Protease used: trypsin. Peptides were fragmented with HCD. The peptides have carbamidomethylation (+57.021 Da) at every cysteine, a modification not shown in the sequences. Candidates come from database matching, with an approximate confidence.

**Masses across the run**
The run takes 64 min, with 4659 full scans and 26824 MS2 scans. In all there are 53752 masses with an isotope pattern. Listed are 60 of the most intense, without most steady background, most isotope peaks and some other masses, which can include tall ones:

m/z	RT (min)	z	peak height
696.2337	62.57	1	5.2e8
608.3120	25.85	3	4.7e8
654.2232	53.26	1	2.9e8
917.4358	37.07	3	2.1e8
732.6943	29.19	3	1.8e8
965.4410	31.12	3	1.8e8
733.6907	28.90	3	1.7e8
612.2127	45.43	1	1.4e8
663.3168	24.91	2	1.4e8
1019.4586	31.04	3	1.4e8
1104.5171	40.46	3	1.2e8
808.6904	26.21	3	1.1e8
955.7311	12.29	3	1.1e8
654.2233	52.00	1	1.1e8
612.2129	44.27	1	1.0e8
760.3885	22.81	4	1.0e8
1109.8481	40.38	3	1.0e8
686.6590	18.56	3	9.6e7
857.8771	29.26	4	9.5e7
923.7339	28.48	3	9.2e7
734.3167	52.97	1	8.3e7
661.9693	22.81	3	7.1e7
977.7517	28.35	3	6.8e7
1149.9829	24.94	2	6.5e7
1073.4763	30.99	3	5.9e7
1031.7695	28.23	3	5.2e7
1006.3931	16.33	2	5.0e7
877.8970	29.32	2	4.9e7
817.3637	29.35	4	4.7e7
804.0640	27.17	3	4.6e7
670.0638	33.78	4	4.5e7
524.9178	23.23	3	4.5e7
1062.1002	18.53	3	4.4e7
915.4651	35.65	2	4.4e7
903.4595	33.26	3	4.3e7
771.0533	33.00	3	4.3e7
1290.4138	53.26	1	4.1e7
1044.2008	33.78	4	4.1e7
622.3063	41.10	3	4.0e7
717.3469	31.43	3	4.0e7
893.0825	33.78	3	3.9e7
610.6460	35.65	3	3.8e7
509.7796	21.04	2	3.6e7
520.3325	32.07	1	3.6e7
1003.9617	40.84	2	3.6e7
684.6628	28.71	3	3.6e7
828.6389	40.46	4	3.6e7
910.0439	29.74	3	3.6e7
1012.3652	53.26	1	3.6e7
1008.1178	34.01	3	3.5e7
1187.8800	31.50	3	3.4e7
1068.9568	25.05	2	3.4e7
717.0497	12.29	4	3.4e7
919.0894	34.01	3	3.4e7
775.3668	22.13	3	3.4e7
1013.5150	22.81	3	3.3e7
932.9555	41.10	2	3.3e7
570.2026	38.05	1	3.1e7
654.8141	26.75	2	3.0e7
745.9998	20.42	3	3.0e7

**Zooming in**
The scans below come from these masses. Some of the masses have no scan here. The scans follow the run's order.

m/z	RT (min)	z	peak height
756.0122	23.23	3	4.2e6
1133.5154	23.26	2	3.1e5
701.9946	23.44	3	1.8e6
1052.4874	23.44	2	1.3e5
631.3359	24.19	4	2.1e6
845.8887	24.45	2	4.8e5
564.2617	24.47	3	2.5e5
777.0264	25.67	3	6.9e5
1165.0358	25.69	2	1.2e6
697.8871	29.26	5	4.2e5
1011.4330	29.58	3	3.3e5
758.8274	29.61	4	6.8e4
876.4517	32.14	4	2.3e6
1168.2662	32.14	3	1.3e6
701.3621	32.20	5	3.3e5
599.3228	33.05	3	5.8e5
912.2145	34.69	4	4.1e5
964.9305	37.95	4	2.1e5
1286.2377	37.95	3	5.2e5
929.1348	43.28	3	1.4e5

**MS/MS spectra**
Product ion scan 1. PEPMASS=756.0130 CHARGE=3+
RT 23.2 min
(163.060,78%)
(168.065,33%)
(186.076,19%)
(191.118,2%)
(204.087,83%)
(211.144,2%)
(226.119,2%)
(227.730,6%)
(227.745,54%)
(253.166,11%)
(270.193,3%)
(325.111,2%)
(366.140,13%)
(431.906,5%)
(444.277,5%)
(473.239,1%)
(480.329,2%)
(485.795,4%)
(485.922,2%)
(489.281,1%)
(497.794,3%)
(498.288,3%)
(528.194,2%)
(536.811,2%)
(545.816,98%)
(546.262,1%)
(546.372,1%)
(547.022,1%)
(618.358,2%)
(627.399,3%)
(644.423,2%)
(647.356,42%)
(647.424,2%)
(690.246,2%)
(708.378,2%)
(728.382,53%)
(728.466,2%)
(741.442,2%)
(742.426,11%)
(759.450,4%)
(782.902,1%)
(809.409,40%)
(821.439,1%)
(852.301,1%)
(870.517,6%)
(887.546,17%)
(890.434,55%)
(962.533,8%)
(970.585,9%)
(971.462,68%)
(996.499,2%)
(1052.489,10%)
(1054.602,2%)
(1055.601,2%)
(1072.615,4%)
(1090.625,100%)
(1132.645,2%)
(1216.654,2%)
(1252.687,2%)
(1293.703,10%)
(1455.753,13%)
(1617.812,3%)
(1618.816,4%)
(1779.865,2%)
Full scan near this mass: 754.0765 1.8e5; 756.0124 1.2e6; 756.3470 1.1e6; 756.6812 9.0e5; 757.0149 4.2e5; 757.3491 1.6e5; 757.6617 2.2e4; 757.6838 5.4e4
Ranked matches: {"LRPLFN[Glycan:HexNAc2Hex6]K": "good, 90%"}
Peak assignments:
mz,ion
168.065,ox HexNAc-2H2O
186.076,ox HexNAc-H2O
204.087,ox HexNAc
211.144,PL internal
253.166,b2-NH3
270.193,b2
366.140,ox HexHexNAc
431.906,Y2+++
444.277,Y0++
480.329,b4
485.922,Y3+++
528.194,ox Hex2HexNAc
545.816,Y1++
618.358,y5
627.399,b5
647.356,Y2++
728.382,Y3++
741.442,b6
809.409,Y4++
887.546,Y0
890.434,Y5++
1090.625,Y1
1293.703,Y2
1455.753,Y3
1617.812,Y4
1618.816,Y4 M+1
1779.865,Y5

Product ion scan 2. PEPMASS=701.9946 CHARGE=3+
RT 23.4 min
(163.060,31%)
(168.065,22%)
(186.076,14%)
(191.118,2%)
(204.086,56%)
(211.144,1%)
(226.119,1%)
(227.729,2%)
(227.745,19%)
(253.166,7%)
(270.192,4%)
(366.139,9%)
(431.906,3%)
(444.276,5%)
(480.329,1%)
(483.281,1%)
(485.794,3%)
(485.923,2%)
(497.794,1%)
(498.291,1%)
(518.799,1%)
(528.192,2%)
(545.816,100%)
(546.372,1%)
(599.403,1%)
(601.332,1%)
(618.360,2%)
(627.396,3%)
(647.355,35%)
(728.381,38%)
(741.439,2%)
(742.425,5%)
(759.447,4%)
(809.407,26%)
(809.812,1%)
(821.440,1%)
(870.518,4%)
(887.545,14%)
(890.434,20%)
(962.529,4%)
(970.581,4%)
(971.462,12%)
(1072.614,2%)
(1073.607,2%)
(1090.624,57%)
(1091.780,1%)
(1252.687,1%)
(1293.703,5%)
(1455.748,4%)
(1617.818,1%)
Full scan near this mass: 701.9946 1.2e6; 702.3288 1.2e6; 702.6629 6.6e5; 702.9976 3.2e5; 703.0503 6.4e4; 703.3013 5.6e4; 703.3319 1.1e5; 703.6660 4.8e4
Ranked matches: {"LRPLFN[Glycan:HexNAc2Hex5]K": "good, 90%"}
Peak assignments:
mz,ion
168.065,ox HexNAc-2H2O
186.076,ox HexNAc-H2O
204.086,ox HexNAc
211.144,PL internal
253.166,b2-NH3
270.192,b2
366.139,ox HexHexNAc
431.906,Y2+++
444.276,Y0++
480.329,b4
485.923,Y3+++
528.192,ox Hex2HexNAc
545.816,Y1++
599.403,a5
601.332,y5-NH3
618.360,y5
627.396,b5
647.355,Y2++
728.381,Y3++
741.439,b6
809.407,Y4++
887.545,Y0
890.434,Y5++
1090.624,Y1
1293.703,Y2
1455.748,Y3
1617.818,Y4

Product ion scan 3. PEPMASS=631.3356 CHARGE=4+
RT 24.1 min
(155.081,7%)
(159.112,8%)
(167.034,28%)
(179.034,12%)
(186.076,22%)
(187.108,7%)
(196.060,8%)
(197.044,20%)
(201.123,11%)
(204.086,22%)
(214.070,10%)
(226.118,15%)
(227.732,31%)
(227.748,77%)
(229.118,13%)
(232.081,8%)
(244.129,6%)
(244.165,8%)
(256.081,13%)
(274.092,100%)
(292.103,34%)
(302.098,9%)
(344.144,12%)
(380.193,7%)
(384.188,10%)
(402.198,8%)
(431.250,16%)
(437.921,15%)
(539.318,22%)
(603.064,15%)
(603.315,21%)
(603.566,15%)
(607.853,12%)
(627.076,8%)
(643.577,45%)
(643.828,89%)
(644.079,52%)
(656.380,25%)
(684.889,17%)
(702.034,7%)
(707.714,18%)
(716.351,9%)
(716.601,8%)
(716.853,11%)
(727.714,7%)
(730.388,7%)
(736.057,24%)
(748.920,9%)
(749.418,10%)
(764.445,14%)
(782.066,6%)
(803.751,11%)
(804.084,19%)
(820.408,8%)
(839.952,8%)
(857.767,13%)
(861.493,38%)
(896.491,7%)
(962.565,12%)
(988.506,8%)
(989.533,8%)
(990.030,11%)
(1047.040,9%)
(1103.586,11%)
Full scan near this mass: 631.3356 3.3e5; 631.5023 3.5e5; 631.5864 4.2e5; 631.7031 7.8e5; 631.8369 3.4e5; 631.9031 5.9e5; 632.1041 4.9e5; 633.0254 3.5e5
Ranked matches: {"VSGASPGGQQR[Deamidated]QGPPQKPPGPAGPIR": "tentative, 45%", "VSGASPGGQ[Deamidated]QRQGPPQKPPGPAGPIR": "speculative, 15%", "VSGASPGGQQ[Deamidated]RQGPPQKPPGPAGPIR": "speculative, 15%", "VSGASPGGQQRQ[Deamidated]GPPQKPPGPAGPIR": "speculative, 10%"}
Too few site-determining ions to place the modification firmly.
Peak assignments, taking the likeliest candidate:
mz,ion
159.112,a2
187.108,b2
226.118,b3-H2O
244.129,b3
384.188,b5-H2O
402.198,b5
431.250,y9++
437.921,y13+++
607.853,y12++
627.076,p-NH3++++
656.380,y13++
684.889,y14++
707.714,y21+++
748.920,y15++
749.418,y15++ M+1
764.445,y8
861.493,y9

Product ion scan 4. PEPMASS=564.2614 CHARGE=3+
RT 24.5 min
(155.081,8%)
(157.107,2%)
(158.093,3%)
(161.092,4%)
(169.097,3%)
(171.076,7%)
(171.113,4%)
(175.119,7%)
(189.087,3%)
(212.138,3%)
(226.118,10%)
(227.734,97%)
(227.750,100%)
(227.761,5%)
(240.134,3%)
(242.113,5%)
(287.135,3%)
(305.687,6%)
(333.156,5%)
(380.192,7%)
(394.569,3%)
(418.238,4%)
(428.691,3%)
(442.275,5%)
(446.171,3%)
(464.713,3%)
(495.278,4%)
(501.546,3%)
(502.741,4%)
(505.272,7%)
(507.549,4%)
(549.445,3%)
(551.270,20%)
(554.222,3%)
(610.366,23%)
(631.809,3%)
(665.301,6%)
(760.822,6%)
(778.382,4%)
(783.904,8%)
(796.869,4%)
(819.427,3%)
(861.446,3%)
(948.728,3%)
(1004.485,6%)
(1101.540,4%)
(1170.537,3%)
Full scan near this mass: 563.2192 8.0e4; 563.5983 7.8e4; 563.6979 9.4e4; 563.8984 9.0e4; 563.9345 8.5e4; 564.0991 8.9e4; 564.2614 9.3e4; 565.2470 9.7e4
Ranked matches: {"ETSGSQPPELCSGVSR": "good, 90%"}
Peak assignments:
mz,ion
157.107,y1-H2O
158.093,y1-NH3
175.119,y1
333.156,y6++
418.238,y4
502.741,y9++
505.272,y5
551.270,y10++
665.301,y6
778.382,y7
1004.485,y9
1101.540,y10

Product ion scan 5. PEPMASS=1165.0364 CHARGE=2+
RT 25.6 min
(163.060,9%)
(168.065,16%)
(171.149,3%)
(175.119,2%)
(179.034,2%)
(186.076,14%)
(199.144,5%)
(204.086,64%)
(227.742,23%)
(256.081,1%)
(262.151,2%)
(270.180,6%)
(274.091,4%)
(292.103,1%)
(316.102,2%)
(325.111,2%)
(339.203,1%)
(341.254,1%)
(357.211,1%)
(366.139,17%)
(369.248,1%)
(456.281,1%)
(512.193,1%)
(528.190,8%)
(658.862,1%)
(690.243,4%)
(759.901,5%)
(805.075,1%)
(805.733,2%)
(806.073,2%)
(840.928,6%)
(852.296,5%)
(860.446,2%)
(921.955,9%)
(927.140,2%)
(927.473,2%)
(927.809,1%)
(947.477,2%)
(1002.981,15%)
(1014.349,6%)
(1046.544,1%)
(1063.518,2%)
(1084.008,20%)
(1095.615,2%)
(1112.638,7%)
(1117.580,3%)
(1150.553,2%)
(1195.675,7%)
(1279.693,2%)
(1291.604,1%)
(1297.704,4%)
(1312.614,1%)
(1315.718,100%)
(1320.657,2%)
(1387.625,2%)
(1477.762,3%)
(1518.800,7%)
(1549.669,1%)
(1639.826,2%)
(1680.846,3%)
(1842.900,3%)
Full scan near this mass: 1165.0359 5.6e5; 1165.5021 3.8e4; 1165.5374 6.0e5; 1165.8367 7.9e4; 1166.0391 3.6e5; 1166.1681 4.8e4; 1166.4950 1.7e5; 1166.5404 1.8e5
Ranked matches: {"VVAVSPANISR carrying about 1216 Da of N-glycan of unsettled composition": "good, 90%"}
Peak assignments:
mz,ion
168.065,ox HexNAc-2H2O
171.149,a2
175.119,y1
186.076,ox HexNAc-H2O
199.144,b2
204.086,ox HexNAc
262.151,y2
270.180,b3
341.254,a4
357.211,VAVS internal
366.139,ox HexHexNAc
369.248,b4
456.281,b5
528.190,ox Hex2HexNAc
759.901,Y2++
840.928,Y3++
921.955,Y4++
1002.981,Y5++
1112.638,Y0
1315.718,Y1
1518.800,Y2
1680.846,Y3
1842.900,Y4

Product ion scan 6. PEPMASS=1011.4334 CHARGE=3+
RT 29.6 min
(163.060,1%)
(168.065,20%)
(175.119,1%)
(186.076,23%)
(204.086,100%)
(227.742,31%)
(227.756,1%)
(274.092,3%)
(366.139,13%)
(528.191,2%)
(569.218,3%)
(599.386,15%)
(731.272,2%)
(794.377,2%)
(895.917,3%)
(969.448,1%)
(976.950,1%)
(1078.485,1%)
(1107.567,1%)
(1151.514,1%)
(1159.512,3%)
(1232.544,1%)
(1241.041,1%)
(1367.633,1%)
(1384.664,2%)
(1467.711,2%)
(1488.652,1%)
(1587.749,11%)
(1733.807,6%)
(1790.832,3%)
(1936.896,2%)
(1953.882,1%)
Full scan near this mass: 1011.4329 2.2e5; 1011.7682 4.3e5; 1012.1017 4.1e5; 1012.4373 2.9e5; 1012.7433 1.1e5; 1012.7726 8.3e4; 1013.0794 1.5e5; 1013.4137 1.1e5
Ranked matches: {"YN[Glycan:HexNAc5Hex3Fuc1]YTEDPTILR": "good, 90%"}
Peak assignments:
mz,ion
168.065,ox HexNAc-2H2O
175.119,y1
186.076,ox HexNAc-H2O
204.086,ox HexNAc
366.139,ox HexHexNAc
528.191,ox Hex2HexNAc
599.386,y5
794.377,Y1++
895.917,Y2++
976.950,Y3++
1107.567,y9
1384.664,Y0
1587.749,Y1
1733.807,Y1+Fuc
1790.832,Y2
1936.896,Y2+Fuc

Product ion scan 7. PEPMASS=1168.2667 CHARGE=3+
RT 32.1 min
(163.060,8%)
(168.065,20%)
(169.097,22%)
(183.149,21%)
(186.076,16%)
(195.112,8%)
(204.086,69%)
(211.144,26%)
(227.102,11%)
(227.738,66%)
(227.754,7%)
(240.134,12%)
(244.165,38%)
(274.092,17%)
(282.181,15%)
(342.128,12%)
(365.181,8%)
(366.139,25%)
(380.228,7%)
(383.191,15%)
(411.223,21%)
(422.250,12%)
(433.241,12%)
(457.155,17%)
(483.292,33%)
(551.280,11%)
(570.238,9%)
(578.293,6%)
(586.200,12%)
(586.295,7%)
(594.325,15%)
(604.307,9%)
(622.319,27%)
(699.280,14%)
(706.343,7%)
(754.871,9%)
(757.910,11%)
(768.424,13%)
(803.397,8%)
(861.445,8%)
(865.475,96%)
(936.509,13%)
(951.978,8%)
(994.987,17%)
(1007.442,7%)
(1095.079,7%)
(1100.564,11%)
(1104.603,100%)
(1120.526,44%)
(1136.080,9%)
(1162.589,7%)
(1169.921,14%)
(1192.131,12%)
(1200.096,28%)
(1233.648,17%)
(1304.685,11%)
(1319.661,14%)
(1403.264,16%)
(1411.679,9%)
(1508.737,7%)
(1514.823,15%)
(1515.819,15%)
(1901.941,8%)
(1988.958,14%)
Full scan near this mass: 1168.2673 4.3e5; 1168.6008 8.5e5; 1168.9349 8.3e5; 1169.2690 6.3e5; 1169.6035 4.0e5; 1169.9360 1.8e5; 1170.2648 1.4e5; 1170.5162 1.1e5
Ranked matches: {"LPEDDEPPARPPPPPPAGASPLAEPAAPPSTPAAPK": "firm, 99%"}
Peak assignments:
mz,ion
169.097,PA internal
183.149,a2
195.112,PP internal
211.144,b2
227.102,PE internal
240.134,PAA internal
244.165,y2
282.181,PLA internal
342.128,PED internal
383.191,PPST internal
411.223,PLAE internal
422.250,PPAR internal
433.241,y9++
457.155,PEDD internal
483.292,y5
551.280,PPSTPA internal
570.238,b5
586.200,PEDDE internal
699.280,b6
706.343,b13++
754.871,b14++
757.910,y16++
768.424,y8
803.397,b15++
865.475,y9
936.509,y10
994.987,b20++
1095.079,y24++
1104.603,y12
1120.526,b10
1162.589,p-NH3+++
1192.131,y26++
1200.096,b24++
1233.648,y13
1304.685,y14
1319.661,b27++
1411.679,b13
1508.737,b14
1514.823,y16
1515.819,y16 M+1
1901.941,b19
1988.958,b20

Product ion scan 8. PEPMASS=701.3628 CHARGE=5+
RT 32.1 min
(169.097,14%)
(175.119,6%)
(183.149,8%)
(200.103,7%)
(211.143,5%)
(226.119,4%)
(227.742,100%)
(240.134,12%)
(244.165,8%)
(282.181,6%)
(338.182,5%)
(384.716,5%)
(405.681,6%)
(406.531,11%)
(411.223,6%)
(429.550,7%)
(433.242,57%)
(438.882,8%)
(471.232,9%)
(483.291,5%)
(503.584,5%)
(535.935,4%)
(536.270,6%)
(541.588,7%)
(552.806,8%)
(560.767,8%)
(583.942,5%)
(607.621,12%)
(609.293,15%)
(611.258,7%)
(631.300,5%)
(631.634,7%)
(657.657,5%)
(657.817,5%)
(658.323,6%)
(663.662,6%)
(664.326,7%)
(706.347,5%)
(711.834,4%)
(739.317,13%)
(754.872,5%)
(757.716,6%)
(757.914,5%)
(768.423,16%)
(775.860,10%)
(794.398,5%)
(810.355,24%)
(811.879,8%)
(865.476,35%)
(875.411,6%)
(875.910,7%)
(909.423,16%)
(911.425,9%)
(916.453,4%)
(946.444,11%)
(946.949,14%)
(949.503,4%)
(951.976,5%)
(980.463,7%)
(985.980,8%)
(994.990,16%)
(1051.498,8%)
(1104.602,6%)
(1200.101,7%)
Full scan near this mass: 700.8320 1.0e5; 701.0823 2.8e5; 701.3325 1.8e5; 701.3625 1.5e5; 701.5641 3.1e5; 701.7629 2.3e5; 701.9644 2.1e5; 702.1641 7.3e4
The same neutral mass as scan 7, in a different charge state and at about the same time. Shared peaks include that scan's b24++, y2, y5, y8, y9, y9++, y12 and y16++.
Ranked matches: {"LPEDDEPPARPPPPPPAGASPLAEPAAPPSTPAAPK": "good, 90%"}
Peak assignments:
mz,ion
183.149,a2
200.103,AGA internal
211.143,b2
226.119,PAG internal
240.134,PAA internal
244.165,y2
282.181,PLA internal
384.716,y8++
411.223,PLAE internal
433.242,y9++
483.291,y5
552.806,y12++
560.767,b10++
609.293,b11++
657.817,b12++
658.323,b12++ M+1
706.347,b13++
754.872,b14++
757.914,y16++
768.423,y8
794.398,b15-H2O++
865.476,y9
949.503,y21++
985.980,b20-H2O++
994.990,b20++
1104.602,y12
1200.101,b24++

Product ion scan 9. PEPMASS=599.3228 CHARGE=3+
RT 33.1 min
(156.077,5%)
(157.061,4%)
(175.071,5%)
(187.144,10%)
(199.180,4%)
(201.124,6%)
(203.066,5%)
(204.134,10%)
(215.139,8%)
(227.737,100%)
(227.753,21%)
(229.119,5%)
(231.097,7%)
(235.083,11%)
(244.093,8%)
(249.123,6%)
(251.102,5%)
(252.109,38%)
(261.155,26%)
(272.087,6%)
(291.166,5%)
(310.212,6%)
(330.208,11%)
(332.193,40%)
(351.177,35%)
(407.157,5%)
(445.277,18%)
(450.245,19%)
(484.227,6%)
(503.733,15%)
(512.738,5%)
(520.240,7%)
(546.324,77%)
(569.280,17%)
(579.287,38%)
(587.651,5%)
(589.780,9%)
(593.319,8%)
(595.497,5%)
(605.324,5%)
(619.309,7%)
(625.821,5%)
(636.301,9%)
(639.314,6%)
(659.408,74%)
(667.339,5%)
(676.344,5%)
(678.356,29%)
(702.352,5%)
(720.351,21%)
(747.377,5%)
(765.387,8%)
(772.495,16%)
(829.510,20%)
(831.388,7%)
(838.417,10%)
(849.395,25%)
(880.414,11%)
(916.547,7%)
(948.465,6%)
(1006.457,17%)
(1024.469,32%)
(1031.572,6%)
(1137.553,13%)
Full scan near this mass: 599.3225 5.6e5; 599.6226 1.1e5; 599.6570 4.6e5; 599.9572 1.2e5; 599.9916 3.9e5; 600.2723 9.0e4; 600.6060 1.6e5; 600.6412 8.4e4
Ranked matches: {"NHVVEVSDSGLITIAGGK": "firm, 99%"}
Peak assignments:
mz,ion
175.071,SD-CO internal
187.144,IT-CO internal
201.124,VE-CO internal
203.066,SD internal
204.134,y2
215.139,IT internal
229.119,VE internal
235.083,b2-NH3
252.109,b2
261.155,y3
330.208,y7++
332.193,y4
351.177,b3
445.277,y5
450.245,b4
484.227,b9++
503.733,b10-H2O++
512.738,b10++
546.324,y6
569.280,b11++
579.287,b5
593.319,p-H2O+++
625.821,b12++
659.408,y7
667.339,b13-H2O++
676.344,b13++
678.356,b6
747.377,b7-H2O
765.387,b7
772.495,y8
829.510,y9
880.414,b8
916.547,y10
1006.457,b10-H2O
1024.469,b10
1031.572,y11
1137.553,b11

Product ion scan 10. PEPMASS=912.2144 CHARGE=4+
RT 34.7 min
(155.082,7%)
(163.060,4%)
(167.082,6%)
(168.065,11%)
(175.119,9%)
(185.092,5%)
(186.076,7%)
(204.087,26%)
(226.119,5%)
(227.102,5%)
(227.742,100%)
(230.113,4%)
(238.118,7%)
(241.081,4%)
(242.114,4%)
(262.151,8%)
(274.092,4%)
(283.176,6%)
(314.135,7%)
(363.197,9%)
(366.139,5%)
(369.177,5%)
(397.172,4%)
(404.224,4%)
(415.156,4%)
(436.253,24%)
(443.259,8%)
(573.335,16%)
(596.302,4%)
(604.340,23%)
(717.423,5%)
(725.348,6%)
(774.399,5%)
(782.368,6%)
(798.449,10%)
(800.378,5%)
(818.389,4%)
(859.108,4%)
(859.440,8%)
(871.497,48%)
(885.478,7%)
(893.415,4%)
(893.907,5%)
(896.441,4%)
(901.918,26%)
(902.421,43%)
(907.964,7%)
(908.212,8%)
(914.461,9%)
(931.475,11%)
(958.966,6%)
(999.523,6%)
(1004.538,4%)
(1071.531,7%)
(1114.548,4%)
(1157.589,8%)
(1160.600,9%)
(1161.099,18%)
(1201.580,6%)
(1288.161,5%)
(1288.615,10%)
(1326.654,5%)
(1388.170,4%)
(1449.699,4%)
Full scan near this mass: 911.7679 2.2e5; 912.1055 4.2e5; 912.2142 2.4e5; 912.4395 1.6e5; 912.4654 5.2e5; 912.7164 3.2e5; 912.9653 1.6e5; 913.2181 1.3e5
Ranked matches: {"EEGVSQLGLGTPSAPESPGKPVSGVQGNDPGISLTQR": "good, 90%"}
Peak assignments:
mz,ion
175.119,y1
241.081,b2-H2O
242.114,SPG internal
283.176,PGK internal
314.135,PES internal
397.172,b4-H2O
404.224,y3
415.156,QGND internal
436.253,y8++
596.302,PESPGK internal
604.340,y5
717.423,y6
725.348,b7-H2O
782.368,b8-H2O
800.378,b8
859.108,y26+++
859.440,y26+++ M+1
871.497,y8
896.441,b9-NH3
907.964,p-NH3++++
908.212,p-NH3++++ M+1
1071.531,b11
1157.589,y11
1160.600,y23++
1161.099,y23++ M+1
1288.161,y26++
1326.654,b14
1388.170,b29++
Likely also present: QTSSSVDIIPGSCISSNNSPQPLTSR (3+), giving b2 230.113, y2 262.151, y3 363.197, y5 573.335, y7 798.449, b8 818.389, y8 885.478, b9 931.475, y9 999.523

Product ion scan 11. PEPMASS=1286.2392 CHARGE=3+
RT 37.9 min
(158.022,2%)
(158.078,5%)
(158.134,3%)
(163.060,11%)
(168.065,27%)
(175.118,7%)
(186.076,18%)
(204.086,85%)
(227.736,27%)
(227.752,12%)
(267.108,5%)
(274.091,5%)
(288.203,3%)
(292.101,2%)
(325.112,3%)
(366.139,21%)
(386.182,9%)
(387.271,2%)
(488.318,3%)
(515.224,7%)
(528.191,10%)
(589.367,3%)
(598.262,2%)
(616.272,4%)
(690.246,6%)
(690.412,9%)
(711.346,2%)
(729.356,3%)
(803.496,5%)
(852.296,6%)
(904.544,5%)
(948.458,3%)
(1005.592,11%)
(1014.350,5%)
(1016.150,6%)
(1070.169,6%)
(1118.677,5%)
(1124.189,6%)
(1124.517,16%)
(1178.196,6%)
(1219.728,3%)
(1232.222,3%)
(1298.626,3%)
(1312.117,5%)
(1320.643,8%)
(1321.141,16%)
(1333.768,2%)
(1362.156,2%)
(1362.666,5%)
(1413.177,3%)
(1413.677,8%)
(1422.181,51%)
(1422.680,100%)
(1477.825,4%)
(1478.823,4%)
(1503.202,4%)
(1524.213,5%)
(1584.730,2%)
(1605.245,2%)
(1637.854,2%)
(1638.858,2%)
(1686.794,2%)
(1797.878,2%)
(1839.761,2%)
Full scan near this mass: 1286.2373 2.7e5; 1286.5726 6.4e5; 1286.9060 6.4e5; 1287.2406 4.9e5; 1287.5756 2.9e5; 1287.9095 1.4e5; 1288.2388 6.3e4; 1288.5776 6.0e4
Ranked matches: {"TFHETLNCCGSNTLTTLTTTVLR plus an N-glycan near 1216 Da; its composition is open": "good, 90%"}
Peak assignments:
mz,ion
168.065,ox HexNAc-2H2O
175.118,y1
186.076,ox HexNAc-H2O
204.086,ox HexNAc
267.108,HE internal
288.203,y2
366.139,ox HexHexNAc
386.182,b3
387.271,y3
488.318,y4
515.224,b4
528.191,ox Hex2HexNAc
589.367,y5
598.262,b5-H2O
616.272,b5
690.412,y6
711.346,b6-H2O
729.356,b6
803.496,y7
904.544,y8
948.458,Y1+++
1005.592,y9
1016.150,Y2+++
1070.169,Y3+++
1118.677,y10
1124.189,Y4+++
1124.517,Y4+++ M+1
1178.196,Y5+++
1219.728,y11
1320.643,Y0++
1321.141,Y0++ M+1
1333.768,y12
1422.181,Y1++
1422.680,Y1++ M+1
1477.825,y14
1478.823,y14 M+1
1637.854,y15
1638.858,y15 M+1
1797.878,y16

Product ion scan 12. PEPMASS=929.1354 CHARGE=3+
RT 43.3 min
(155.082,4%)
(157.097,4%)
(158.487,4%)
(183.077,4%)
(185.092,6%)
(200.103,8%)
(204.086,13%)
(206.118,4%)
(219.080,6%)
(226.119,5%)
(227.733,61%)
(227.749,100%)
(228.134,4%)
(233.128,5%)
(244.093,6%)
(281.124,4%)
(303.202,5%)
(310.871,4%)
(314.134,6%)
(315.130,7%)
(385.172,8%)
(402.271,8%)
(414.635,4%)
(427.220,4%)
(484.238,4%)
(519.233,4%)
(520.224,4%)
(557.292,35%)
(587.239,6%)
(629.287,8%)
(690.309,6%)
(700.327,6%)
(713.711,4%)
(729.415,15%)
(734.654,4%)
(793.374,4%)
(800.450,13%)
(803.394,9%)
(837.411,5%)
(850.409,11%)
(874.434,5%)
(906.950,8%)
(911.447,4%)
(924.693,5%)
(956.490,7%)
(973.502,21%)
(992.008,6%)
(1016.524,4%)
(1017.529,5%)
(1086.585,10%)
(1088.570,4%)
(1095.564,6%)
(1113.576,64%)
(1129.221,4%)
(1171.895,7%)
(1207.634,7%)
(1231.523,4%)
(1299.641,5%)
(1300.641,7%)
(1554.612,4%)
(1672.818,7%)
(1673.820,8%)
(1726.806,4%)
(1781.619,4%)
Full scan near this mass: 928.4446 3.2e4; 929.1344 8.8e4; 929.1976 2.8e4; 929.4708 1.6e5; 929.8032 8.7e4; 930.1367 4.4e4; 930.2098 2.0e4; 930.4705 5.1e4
Ranked matches: {"GDGPYSLIAVINSAQDAPSEAPTEVGVK": "good, 90%"}
Peak assignments:
mz,ion
303.202,y3
314.134,PSE internal
315.130,AQD internal
385.172,APSE internal
402.271,y4
427.220,PTEV internal
484.238,PTEVG internal
557.292,y11++
690.309,b7
729.415,y7
800.450,y8
803.394,b8
850.409,y17++
874.434,b9
906.950,y18++
956.490,y19++
973.502,b10
992.008,y20++
1016.524,y10
1017.529,y10 M+1
1086.585,b11
1095.564,y11-H2O
1113.576,y11
1299.641,y13
1300.641,y13 M+1
1672.818,b17
1673.820,b17 M+1

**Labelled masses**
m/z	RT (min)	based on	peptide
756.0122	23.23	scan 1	LRPLFN[Glycan:HexNAc2Hex6]K
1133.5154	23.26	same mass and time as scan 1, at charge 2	LRPLFN[Glycan:HexNAc2Hex6]K
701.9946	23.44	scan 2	LRPLFN[Glycan:HexNAc2Hex5]K
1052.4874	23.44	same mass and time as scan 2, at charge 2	LRPLFN[Glycan:HexNAc2Hex5]K
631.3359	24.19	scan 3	VSGASPGGQQR[Deamidated]QGPPQKPPGPAGPIR (site uncertain)
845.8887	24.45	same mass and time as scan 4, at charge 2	ETSGSQPPELCSGVSR
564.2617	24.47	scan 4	ETSGSQPPELCSGVSR
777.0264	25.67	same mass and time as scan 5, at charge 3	VVAVSPANISR plus an N-glycan near 1216 Da; its composition is open
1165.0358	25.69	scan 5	VVAVSPANISR, glycosylated (about 1216 Da of glycan, composition uncertain)
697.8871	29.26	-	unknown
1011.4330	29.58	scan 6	YN[Glycan:HexNAc5Hex3Fuc1]YTEDPTILR
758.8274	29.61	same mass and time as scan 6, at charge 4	YN[Glycan:HexNAc5Hex3Fuc1]YTEDPTILR
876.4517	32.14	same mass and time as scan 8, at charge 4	LPEDDEPPARPPPPPPAGASPLAEPAAPPSTPAAPK
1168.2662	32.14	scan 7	LPEDDEPPARPPPPPPAGASPLAEPAAPPSTPAAPK
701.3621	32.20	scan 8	LPEDDEPPARPPPPPPAGASPLAEPAAPPSTPAAPK
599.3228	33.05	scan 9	NHVVEVSDSGLITIAGGK
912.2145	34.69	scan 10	EEGVSQLGLGTPSAPESPGKPVSGVQGNDPGISLTQR
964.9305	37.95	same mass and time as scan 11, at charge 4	TFHETLNCCGSNTLTTLTTTVLR, glycosylated (about 1216 Da of glycan, composition uncertain)
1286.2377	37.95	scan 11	TFHETLNCCGSNTLTTLTTTVLR carrying about 1216 Da of N-glycan of unsettled composition
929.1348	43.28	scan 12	GDGPYSLIAVINSAQDAPSEAPTEVGVK